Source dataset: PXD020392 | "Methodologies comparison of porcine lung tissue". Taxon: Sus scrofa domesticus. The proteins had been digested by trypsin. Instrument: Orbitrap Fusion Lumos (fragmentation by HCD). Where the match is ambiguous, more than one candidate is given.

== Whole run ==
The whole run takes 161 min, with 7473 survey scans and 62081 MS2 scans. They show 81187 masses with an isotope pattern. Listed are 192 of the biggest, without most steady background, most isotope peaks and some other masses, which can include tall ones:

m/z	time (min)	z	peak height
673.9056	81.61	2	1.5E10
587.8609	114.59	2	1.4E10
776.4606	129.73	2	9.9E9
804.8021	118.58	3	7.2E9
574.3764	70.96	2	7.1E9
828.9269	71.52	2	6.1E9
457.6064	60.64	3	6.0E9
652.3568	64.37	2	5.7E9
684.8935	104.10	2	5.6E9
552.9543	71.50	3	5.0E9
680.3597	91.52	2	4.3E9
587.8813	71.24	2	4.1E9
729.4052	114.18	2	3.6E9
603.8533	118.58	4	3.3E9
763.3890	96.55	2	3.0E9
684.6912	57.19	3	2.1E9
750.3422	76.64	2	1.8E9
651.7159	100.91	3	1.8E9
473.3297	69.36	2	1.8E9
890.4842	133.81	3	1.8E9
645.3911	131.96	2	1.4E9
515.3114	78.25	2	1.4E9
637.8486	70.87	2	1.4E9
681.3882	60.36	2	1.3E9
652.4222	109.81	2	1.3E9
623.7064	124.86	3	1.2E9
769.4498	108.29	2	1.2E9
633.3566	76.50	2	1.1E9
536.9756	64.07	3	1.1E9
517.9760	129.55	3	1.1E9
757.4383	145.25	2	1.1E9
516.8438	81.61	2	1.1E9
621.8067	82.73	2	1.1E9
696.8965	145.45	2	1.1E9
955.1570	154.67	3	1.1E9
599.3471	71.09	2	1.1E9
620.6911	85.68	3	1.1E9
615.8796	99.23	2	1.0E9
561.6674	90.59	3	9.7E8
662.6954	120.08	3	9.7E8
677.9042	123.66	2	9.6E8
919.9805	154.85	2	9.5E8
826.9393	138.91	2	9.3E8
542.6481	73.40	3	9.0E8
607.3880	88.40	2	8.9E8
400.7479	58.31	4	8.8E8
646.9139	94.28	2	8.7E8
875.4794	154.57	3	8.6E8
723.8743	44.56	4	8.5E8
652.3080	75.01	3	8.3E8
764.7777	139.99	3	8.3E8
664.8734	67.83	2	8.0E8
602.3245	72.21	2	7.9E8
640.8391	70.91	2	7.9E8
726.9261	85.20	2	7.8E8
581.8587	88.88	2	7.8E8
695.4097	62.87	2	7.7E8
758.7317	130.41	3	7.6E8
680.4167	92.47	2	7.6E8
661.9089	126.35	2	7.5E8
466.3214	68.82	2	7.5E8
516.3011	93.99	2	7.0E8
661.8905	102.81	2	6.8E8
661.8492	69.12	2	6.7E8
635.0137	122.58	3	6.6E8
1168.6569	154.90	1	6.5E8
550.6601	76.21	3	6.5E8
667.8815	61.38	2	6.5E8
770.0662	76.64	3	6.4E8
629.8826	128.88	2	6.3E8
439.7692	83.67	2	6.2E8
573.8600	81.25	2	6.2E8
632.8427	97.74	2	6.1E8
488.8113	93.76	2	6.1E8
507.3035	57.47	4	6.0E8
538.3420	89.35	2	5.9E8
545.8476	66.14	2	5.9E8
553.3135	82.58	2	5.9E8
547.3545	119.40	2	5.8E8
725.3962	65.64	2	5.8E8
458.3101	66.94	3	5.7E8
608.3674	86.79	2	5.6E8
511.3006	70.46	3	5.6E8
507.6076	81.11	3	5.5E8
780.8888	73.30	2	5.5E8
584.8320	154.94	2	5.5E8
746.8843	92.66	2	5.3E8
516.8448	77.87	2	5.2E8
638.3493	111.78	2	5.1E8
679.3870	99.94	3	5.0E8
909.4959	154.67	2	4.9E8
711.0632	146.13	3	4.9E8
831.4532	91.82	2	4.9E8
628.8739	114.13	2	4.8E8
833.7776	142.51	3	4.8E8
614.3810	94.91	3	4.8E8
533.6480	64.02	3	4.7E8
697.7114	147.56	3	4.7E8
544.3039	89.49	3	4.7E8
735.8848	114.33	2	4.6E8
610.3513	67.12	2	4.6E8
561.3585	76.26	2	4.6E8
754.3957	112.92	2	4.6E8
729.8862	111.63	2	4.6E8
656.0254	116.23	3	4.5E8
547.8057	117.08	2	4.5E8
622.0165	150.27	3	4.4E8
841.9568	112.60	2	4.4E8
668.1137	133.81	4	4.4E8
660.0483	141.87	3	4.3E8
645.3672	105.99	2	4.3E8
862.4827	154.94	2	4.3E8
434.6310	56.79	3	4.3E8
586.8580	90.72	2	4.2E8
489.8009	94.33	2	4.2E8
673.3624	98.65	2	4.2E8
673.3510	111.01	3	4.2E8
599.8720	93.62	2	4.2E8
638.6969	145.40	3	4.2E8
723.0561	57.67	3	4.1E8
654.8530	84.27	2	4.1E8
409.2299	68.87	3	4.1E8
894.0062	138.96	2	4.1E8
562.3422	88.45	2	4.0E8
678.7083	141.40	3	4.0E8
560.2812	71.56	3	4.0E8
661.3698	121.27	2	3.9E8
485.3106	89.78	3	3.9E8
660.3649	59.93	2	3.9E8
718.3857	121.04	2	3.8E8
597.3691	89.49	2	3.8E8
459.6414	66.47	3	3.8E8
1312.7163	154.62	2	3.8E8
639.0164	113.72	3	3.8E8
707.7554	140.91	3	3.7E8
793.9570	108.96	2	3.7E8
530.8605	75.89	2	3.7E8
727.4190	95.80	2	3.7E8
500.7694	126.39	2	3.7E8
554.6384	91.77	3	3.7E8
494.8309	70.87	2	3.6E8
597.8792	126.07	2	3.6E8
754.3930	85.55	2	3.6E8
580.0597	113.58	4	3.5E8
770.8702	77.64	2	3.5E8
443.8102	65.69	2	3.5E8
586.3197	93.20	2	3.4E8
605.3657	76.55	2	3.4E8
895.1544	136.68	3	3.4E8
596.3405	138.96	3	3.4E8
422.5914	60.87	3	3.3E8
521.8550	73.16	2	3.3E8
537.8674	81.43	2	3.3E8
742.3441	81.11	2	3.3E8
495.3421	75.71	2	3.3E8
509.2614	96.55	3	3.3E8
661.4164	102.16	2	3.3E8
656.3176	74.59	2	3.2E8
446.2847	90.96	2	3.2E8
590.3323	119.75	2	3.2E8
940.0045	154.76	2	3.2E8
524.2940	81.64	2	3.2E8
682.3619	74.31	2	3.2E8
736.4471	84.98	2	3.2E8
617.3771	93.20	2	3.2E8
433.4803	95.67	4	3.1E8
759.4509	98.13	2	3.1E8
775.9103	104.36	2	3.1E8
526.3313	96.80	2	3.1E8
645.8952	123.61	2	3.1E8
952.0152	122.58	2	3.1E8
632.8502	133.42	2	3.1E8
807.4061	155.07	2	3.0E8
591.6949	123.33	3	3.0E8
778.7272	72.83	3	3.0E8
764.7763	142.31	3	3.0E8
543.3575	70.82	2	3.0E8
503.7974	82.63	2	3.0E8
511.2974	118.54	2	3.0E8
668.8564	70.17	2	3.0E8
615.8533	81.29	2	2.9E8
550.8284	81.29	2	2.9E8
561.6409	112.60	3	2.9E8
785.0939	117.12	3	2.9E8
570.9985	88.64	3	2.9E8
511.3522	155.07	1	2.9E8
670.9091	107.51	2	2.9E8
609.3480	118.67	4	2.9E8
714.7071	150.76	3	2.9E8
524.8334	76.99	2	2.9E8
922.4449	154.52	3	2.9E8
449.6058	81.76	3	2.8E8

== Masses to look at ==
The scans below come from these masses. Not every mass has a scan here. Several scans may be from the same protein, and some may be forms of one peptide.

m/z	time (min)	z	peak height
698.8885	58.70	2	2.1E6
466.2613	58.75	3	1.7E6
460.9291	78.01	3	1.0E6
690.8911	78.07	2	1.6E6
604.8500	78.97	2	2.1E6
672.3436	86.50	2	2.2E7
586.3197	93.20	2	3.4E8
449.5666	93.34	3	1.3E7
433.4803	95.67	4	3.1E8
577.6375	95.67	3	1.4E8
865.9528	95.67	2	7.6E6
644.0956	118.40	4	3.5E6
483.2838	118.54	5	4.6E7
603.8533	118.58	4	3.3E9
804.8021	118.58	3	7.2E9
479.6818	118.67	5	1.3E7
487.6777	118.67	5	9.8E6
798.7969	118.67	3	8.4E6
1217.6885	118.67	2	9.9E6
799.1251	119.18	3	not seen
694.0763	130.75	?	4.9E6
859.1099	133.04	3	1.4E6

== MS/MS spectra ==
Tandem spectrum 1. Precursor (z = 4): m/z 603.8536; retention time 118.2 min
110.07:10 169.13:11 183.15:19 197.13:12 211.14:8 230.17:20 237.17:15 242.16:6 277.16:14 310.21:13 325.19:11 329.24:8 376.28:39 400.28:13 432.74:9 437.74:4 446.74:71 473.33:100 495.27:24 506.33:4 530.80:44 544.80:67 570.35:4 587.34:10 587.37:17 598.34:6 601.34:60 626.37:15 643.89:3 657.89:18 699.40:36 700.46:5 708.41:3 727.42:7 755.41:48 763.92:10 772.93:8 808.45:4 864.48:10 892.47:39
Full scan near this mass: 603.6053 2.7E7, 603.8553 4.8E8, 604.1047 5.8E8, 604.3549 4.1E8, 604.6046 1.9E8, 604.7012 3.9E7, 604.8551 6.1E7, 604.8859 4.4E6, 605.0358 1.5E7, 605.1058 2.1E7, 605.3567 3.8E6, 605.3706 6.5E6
Candidate: (+229.16)-VAPEEHPVLLTEAPLNPK(+229.16)
Confidence: secure, 99%
Explained peaks:
  110.07 H immonium
  169.13 PV-CO internal
  183.15 PL-CO internal
  197.13 PV internal
  211.14 PL internal
  230.17 cleaved tag
  237.17 y2++
  310.21 PVL internal
  325.19 PLN internal
  329.24 b1+
  376.28 y1+
  400.28 b2+
  437.74 b6-H2O++
  446.74 b6++
  473.33 y2+
  495.27 b7++
  544.80 b8++
  570.35 y3-NH3+
  587.37 y3+
  601.34 b9++
  626.37 b4+
  657.89 b10++
  699.40 b11-H2O++
  700.46 y4+
  708.41 b11++
  727.42 a5+
  755.41 b5+
  763.92 b12-H2O++
  772.93 b12++
  808.45 b13++
  864.48 a6+
  892.47 b6+

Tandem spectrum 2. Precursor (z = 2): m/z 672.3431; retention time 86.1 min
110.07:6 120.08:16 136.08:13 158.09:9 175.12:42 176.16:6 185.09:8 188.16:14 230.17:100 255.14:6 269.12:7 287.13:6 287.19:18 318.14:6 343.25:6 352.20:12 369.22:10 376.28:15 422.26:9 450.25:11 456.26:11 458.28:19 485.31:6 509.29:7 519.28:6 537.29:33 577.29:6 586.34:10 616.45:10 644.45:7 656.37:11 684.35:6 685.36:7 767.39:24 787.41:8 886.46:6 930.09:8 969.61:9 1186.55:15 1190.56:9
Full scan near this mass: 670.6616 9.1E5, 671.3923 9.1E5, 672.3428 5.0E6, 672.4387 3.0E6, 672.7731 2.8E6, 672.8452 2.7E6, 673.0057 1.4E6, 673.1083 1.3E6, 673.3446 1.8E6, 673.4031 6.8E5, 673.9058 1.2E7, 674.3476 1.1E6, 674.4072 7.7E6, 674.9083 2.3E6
Candidate: (+229.16)-GYSFT(-18.01)TTAER
Confidence: favoured, 80%
Runners-up: (+229.16)-GYSFTTT(-18.01)AER (outside chance, 5%); something else (outside chance, 15%)
Same sequence; the site is what is uncertain.
Explained peaks, assuming the first:
  120.08 F immonium
  136.08 Y immonium
  158.09 y1-NH3+
  175.12 y1+
  230.17 cleaved tag
  287.13 y2-NH3+
  287.19 b1+
  318.14 SFT(-18.01) internal
  422.26 a2+
  450.25 b2+
  509.29 a3+
  519.28 b3-H2O+
  537.29 b3+
  577.29 y5+
  684.35 b4+
  767.39 b5+

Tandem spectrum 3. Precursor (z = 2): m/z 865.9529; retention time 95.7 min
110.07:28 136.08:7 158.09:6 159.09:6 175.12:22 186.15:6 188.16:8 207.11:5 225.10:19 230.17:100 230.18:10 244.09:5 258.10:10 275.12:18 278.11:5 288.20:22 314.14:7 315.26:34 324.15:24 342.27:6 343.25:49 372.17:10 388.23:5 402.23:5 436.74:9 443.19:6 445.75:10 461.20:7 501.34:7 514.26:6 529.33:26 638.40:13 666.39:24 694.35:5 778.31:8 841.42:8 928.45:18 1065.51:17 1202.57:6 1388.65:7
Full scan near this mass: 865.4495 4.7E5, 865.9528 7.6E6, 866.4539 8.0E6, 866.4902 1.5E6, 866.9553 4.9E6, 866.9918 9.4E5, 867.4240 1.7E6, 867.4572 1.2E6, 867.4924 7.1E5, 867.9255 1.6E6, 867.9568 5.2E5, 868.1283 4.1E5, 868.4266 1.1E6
Candidate: (+229.16)-IWHHSFYNELR
Confidence: secure, 99%
Explained peaks:
  110.07 H immonium
  136.08 Y immonium
  158.09 y1-NH3+
  159.09 W immonium
  175.12 y1+
  225.10 HS internal
  230.17 cleaved tag
  244.09 NE internal
  275.12 HH internal
  278.11 YN internal
  288.20 y2+
  315.26 a1+
  324.15 WH internal
  343.25 b1+
  372.17 HSF internal
  436.74 b5-H2O++
  445.75 b5++
  461.20 WHH internal
  501.34 a2+
  514.26 y4-NH3+
  529.33 b2+
  638.40 a3+
  666.39 b3+
  694.35 y5+
  841.42 y6+
  928.45 y7+
  1065.51 y8+
  1202.57 y9+
  1388.65 y10+

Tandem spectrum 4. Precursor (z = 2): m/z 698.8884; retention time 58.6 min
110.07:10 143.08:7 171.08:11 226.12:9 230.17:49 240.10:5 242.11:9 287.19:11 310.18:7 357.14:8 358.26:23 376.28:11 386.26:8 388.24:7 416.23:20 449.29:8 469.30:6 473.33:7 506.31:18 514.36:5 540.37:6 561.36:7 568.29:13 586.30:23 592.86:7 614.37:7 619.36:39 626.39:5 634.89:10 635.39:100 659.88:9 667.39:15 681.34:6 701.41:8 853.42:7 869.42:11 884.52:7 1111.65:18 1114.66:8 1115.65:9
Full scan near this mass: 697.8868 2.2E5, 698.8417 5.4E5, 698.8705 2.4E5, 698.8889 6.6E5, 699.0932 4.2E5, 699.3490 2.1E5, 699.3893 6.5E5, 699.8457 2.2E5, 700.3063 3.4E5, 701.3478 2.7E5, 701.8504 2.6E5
Candidate: (+229.16)-GVM(+15.99)VGM(+15.99)GQK(+229.16)
Confidence: probable, 90%
Explained peaks:
  230.17 cleaved tag
  287.19 b1+
  358.26 a2+
  376.28 y1+
  386.26 b2+
  469.30 b3-CH4SO+
  561.36 y3+
  701.41 y5-CH4SO+

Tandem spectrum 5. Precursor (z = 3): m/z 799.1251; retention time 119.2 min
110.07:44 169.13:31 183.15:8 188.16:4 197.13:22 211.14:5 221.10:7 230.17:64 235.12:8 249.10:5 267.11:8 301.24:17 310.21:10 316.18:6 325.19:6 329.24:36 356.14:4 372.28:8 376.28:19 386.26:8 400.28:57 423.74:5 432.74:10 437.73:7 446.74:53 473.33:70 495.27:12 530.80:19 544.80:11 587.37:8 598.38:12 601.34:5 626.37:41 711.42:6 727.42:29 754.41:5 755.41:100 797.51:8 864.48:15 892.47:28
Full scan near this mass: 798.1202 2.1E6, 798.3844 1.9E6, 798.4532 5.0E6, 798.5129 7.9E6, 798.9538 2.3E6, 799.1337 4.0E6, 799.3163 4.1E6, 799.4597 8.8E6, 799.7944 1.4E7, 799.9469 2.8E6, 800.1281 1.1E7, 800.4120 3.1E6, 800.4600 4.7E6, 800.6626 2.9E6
Candidate: unknown

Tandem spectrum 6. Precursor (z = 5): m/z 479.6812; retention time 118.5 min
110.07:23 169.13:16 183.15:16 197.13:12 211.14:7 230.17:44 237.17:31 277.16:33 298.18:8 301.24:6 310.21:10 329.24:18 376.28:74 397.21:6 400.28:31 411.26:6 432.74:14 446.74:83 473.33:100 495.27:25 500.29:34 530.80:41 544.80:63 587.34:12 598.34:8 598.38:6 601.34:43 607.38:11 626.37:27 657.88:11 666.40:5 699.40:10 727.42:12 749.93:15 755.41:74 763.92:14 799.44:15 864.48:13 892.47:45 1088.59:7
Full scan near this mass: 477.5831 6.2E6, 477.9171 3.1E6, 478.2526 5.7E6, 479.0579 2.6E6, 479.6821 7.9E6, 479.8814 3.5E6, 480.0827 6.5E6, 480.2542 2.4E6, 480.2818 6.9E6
Relative to scan 1, this peptide measures about 18.02 Da lighter. Recurring here: scan 1's b6++, b7++, b8++, b9++, b10++, y1+, y2+ and y2++. Moved by the same mass, divided by the ion's charge: that scan's b11++ to 699.40, b12++ to 763.92, b13++ to 799.44.
Candidate: (+229.16)-VAPEEHPVLLT(-18.01)EAPLNPK(+229.16)
Confidence: probable, 85%
Runners-up: something else (outside chance, 15%)
Explained peaks:
  110.07 H immonium
  169.13 PV-CO internal
  183.15 PL-CO internal
  197.13 PV internal
  211.14 PL internal
  230.17 cleaved tag
  237.17 y2++
  301.24 a1+
  310.21 PVL internal
  329.24 b1+
  376.28 y1+
  397.21 LT(-18.01)EA internal
  400.28 b2+
  446.74 b6++
  473.33 y2+
  495.27 b7++
  544.80 b8++
  598.38 a4+
  601.34 b9++
  626.37 b4+
  657.88 b10++
  699.40 b11++
  727.42 a5+
  755.41 b5+
  763.92 b12++
  799.44 b13++
  864.48 a6+
  892.47 b6+
  1088.59 b8+

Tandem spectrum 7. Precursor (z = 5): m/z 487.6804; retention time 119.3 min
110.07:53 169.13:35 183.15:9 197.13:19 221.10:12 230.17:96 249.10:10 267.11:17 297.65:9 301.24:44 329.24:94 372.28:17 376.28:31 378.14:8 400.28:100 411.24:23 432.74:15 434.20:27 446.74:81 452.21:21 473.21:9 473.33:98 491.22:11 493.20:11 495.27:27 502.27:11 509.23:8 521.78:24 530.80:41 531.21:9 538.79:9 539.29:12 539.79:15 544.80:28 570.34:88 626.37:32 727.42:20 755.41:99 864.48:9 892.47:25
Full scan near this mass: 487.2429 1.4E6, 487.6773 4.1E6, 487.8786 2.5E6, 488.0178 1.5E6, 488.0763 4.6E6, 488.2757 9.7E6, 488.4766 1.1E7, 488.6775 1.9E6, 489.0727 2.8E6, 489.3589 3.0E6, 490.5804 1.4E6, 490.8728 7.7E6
Against scan 1, this peptide measures about 21.98 Da heavier. The peaks in common include scan 1's b4+, b5+, b6+, b6++, b7++, b8++, y1+ and y2+.
Candidate: (+229.16)-VAPEEHPVLLTEAPLNPK(+229.16), carrying a sodium ion in place of a proton (+21.982 Da) at an undetermined site
Confidence: probable, 90%
Explained peaks:
  110.07 H immonium
  169.13 PV-CO internal
  197.13 PV internal
  230.17 cleaved tag
  249.10 EH-H2O internal
  267.11 EH internal
  301.24 a1+
  329.24 b1+
  372.28 a2+
  376.28 y1+
  400.28 b2+
  446.74 b6++
  473.33 y2+
  493.20 PEEH internal
  495.27 b7++
  544.80 b8++
  570.34 y3-NH3+
  626.37 b4+
  727.42 a5+
  755.41 b5+
  864.48 a6+
  892.47 b6+

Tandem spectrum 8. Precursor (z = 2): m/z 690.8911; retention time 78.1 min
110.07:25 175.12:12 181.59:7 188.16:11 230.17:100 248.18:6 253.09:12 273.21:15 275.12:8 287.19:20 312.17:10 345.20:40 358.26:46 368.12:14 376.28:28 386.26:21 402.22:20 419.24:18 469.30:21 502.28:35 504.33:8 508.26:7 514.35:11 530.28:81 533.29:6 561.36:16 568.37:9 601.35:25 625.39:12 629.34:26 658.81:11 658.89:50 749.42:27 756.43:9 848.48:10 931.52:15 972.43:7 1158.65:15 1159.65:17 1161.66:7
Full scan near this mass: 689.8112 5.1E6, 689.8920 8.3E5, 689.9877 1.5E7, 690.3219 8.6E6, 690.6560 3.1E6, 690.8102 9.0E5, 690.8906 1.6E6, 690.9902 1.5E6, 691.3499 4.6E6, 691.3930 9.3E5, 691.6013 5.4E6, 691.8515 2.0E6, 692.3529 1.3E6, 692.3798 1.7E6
Against scan 4, this peptide measures about 15.99 Da lighter. The peaks in common include scan 4's b1+, b2+, y1+ and y3+.
Candidate: (+229.16)-GVM(+15.99)VGMGQK(+229.16)
Confidence: secure, 99%
Explained peaks:
  230.17 cleaved tag
  287.19 b1+
  358.26 a2+
  376.28 y1+
  386.26 b2+
  469.30 b3-CH4SO+
  504.33 y2+
  533.29 b3+
  561.36 y3+
  568.37 b4-CH4SO+
  625.39 b5-CH4SO+
  658.89 prec-CH4SO++
  749.42 y5+
  756.43 b6-CH4SO+
  848.48 y6+
  931.52 y7-CH4SO+

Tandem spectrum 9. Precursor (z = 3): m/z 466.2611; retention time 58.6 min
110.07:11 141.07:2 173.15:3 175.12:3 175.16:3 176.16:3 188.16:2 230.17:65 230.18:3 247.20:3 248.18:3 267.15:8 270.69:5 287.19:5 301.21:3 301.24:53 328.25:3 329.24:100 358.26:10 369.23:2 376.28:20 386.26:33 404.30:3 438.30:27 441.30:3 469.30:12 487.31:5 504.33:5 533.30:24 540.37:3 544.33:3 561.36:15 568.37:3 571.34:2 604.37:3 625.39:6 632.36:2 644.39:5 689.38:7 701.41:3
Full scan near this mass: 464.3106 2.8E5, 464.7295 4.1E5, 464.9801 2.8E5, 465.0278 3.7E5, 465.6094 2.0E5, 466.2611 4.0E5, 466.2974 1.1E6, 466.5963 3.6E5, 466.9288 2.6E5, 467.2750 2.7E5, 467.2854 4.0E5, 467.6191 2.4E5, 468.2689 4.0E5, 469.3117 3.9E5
Same neutral mass as scan 4, at another charge and at about the same time. Shared peaks include scan 4's b1+, b2+, y1+ and y3+.
Candidate: (+229.16)-GVM(+15.99)VGM(+15.99)GQK(+229.16)
Confidence: secure, 99%
Explained peaks:
  230.17 cleaved tag
  287.19 b1+
  358.26 a2+
  376.28 y1+
  386.26 b2+
  469.30 b3-CH4SO+
  487.31 y2-NH3+
  504.33 y2+
  533.30 b3+
  544.33 y3-NH3+
  561.36 y3+
  568.37 b4-CH4SO+
  604.37 a4+
  625.39 b5-CH4SO+
  632.36 b4+
  644.39 y4-CH4SO+
  689.38 b5+
  701.41 y5-CH4SO+

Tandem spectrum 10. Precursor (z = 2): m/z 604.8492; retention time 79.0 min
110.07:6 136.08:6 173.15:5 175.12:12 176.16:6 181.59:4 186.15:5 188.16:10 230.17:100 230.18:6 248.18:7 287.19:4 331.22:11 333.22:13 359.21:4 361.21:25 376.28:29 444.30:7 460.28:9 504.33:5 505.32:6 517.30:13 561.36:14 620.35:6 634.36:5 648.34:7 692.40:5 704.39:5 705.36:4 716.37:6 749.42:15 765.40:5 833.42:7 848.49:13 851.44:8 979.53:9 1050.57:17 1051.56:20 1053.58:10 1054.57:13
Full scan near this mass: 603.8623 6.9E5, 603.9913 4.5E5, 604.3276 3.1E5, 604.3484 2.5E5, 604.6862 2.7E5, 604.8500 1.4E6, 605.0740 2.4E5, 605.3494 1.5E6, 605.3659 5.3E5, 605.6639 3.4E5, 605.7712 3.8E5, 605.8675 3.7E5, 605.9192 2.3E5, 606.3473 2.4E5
Relative to scan 8, the neutral mass is about 172.08 Da lighter. Recurring here: scan 8's y1+, y2+, y3+, y5+ and y6+. Moved by the same mass: scan 8's b3+ to 361.21 (b1+ here).
Candidate: (+229.16)-MVGMGQK(+229.16)
Confidence: secure, 99%
Explained peaks:
  230.17 cleaved tag
  333.22 a1+
  361.21 b1+
  376.28 y1+
  460.28 b2+
  504.33 y2+
  517.30 b3+
  561.36 y3+
  620.35 a4+
  648.34 b4+
  692.40 y4+
  705.36 b5+
  749.42 y5+
  833.42 b6+
  848.49 y6+

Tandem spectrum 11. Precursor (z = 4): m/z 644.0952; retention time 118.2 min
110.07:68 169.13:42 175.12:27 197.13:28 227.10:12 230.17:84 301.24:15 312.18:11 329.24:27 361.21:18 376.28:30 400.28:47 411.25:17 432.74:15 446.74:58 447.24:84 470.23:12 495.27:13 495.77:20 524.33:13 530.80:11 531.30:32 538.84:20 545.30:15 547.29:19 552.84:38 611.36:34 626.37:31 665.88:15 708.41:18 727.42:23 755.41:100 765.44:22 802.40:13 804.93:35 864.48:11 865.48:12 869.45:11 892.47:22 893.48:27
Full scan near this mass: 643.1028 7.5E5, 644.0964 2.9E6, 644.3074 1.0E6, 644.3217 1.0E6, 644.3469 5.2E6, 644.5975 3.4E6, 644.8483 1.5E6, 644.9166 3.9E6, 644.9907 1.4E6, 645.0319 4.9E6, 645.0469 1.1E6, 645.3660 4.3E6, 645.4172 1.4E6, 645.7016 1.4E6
Candidate: (+229.16)-MWISK(+229.16)PEYDEAGPSIVHR
Confidence: secure, 99%
Explained peaks:
  110.07 H immonium
  175.12 y1+
  230.17 cleaved tag
  312.18 y2+
  361.21 b1+
  411.25 y3+
  524.33 y4+
  547.29 b2+
  552.84 b5++
  611.36 y5+
  665.88 b7++
  708.41 y6+
  765.44 y7+
  804.93 b9++
  869.45 b10++

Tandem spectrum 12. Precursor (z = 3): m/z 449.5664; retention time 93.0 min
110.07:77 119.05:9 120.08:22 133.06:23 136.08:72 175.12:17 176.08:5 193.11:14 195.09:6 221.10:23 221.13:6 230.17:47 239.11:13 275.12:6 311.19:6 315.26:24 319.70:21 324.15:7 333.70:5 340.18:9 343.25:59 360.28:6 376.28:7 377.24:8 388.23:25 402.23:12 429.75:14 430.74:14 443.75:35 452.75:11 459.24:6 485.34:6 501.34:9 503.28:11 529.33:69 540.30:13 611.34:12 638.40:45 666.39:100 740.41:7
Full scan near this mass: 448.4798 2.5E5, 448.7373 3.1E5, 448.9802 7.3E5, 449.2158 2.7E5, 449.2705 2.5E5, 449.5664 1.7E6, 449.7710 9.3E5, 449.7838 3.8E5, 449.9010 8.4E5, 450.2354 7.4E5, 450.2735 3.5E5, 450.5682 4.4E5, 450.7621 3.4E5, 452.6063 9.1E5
Candidate: (+229.16)-IWHHTFYN
Confidence: secure, 98%
Explained peaks:
  110.07 H immonium
  120.08 F immonium
  133.06 y1+
  136.08 Y immonium
  221.10 HT-H2O internal
  230.17 cleaved tag
  239.11 HT internal
  275.12 HH internal
  315.26 a1+
  324.15 WH internal
  333.70 b3++
  343.25 b1+
  402.23 b4++
  443.75 b5-H2O++
  452.75 b5++
  501.34 a2+
  529.33 b2+
  638.40 a3+
  666.39 b3+

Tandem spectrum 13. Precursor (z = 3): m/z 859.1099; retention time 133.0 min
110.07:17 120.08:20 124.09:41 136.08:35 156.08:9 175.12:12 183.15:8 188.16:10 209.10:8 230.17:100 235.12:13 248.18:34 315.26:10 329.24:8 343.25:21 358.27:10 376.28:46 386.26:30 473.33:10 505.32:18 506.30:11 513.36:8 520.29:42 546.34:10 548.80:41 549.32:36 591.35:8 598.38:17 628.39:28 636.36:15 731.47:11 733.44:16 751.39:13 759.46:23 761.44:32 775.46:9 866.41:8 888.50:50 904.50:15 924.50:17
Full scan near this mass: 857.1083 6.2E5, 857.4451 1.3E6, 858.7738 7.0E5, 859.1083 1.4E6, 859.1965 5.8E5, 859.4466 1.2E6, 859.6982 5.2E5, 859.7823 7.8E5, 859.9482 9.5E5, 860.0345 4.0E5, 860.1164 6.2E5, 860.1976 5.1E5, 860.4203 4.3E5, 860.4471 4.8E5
Candidate: (+42.01)-K(+229.16)YPIEHGIVTNWDDMEK(+229.16)
Confidence: favoured, 80%
Runners-up: something else (outside chance, 20%)
Explained peaks:
  110.07 H immonium
  136.08 Y immonium
  230.17 cleaved tag
  358.27 y1-H2O+
  376.28 y1+
  505.32 y2+
  520.29 b6++
  548.80 b7++
  636.36 y3+
  751.39 y4+
  866.41 y5+

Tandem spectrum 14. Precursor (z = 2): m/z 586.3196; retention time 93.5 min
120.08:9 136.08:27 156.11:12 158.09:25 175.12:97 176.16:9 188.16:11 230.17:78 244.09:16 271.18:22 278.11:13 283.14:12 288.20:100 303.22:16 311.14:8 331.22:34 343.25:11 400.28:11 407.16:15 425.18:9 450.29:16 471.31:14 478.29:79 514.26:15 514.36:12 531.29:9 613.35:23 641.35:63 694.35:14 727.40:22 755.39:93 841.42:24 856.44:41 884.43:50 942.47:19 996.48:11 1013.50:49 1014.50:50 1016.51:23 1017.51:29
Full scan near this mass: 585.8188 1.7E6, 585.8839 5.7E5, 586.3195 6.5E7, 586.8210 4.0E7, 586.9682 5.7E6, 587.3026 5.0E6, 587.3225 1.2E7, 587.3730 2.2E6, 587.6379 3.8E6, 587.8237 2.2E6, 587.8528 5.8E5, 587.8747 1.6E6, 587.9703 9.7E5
Candidate: (+229.16)-TFYNELR
Confidence: secure, 99%
Explained peaks:
  120.08 F immonium
  136.08 Y immonium
  158.09 y1-NH3+
  175.12 y1+
  230.17 cleaved tag
  244.09 NE internal
  271.18 y2-NH3+
  278.11 YN internal
  283.14 FY-CO internal
  288.20 y2+
  303.22 a1+
  311.14 FY internal
  331.22 b1+
  407.16 YNE internal
  425.18 FYN internal
  450.29 a2+
  478.29 b2+
  514.26 y4-NH3+
  531.29 y4+
  613.35 a3+
  641.35 b3+
  694.35 y5+
  727.40 a4+
  755.39 b4+
  841.42 y6+
  856.44 a5+
  884.43 b5+

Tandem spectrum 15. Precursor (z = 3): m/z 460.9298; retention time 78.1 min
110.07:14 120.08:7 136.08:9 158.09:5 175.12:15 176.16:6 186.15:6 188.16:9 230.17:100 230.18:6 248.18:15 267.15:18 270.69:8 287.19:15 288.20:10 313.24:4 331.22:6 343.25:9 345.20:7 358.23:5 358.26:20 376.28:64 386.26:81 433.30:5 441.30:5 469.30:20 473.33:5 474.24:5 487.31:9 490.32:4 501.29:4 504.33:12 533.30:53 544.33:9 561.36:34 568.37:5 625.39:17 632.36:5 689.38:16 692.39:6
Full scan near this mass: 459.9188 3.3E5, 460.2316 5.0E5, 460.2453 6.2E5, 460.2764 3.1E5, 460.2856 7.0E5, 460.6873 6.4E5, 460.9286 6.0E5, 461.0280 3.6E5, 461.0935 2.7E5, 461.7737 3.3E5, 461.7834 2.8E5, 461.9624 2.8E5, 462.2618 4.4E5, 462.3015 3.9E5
Same neutral mass as scan 8, in a different charge state and at about the same time. The peaks in common include that scan's b1+, b2+, b3+, y1+, y2+ and y3+.
Candidate: (+229.16)-GVM(+15.99)VGMGQK(+229.16)
Confidence: secure, 99%
Explained peaks:
  230.17 cleaved tag
  287.19 b1+
  358.26 a2+
  376.28 y1+
  386.26 b2+
  469.30 b3-CH4SO+
  487.31 y2-NH3+
  504.33 y2+
  533.30 b3+
  544.33 y3-NH3+
  561.36 y3+
  568.37 b4-CH4SO+
  625.39 b5-CH4SO+
  632.36 b4+
  689.38 b5+
  692.39 y4+

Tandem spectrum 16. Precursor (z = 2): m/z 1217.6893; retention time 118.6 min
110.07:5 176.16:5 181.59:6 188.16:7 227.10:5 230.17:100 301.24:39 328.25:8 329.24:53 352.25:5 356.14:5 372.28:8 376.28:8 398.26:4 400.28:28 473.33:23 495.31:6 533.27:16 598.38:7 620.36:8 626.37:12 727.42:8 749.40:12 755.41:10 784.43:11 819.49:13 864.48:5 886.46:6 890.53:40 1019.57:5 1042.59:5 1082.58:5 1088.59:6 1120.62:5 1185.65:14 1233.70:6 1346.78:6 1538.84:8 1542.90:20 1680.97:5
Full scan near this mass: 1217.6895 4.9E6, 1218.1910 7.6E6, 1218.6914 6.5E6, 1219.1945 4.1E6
The same neutral mass and time as scan 7, whose b2+, b4+, b5+ and y2+ are here too. So it is probably the same peptide, though this scan can't settle it alone.
Candidate: no peptide assigned

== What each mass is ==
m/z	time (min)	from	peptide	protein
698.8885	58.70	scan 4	(+229.16)-GVM(+15.99)VGM(+15.99)GQK(+229.16)	ACTB (or a close relative)
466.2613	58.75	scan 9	(+229.16)-GVM(+15.99)VGM(+15.99)GQK(+229.16)	ACTB (or a close relative)
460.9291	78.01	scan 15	(+229.16)-GVM(+15.99)VGMGQK(+229.16)	ACTB (or a close relative)
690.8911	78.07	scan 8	(+229.16)-GVM(+15.99)VGMGQK(+229.16)	ACTB (or a close relative)
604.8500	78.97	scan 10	(+229.16)-MVGMGQK(+229.16)	ACTB (or a close relative)
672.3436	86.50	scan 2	(+229.16)-GYSFT(-18.01)TTAER (site uncertain)	ACTB
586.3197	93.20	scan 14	(+229.16)-TFYNELR	ACTB (or a close relative)
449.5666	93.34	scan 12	(+229.16)-IWHHTFYN	ACTB (or a close relative)
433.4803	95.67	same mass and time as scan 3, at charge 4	(+229.16)-IWHHSFYNELR	a variant or close relative of ACTB
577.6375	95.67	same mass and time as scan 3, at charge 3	(+229.16)-IWHHSFYNELR	a variant or close relative of ACTB
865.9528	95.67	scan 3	(+229.16)-IWHHSFYNELR	a variant or close relative of ACTB
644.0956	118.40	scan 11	(+229.16)-MWISK(+229.16)PEYDEAGPSIVHR	a variant or close relative of ACTB
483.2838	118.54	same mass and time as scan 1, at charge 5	(+229.16)-VAPEEHPVLLTEAPLNPK(+229.16)	ACTB
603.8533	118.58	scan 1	(+229.16)-VAPEEHPVLLTEAPLNPK(+229.16)	ACTB
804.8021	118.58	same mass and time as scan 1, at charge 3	(+229.16)-VAPEEHPVLLTEAPLNPK(+229.16)	ACTB
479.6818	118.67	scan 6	(+229.16)-VAPEEHPVLLT(-18.01)EAPLNPK(+229.16)	ACTB
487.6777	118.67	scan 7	(+229.16)-VAPEEHPVLLTEAPLNPK(+229.16) + a sodium ion in place of a proton (+21.982 Da) (site open)	ACTB
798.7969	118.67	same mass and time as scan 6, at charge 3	(+229.16)-VAPEEHPVLLT(-18.01)EAPLNPK(+229.16)	ACTB
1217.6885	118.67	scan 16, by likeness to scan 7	(+229.16)-VAPEEHPVLLTEAPLNPK(+229.16) and a sodium ion in place of a proton (+21.982 Da), position not fixed by the fragments	ACTB
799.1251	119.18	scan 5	unlabelled	-
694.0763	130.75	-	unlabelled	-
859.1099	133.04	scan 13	(+42.01)-K(+229.16)YPIEHGIVTNWDDMEK(+229.16) (uncertain)	ACTB, if the peptide is right

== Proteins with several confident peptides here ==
- Scans 1, 2, 3, 4, 6, 7, 8, 9, 10, 11, 12, 14 and 15: 8 peptides of Actin, cytoplasmic 1 (ACTB, Q6QAQ1) or of its close relatives. Scan 13 may belong here too.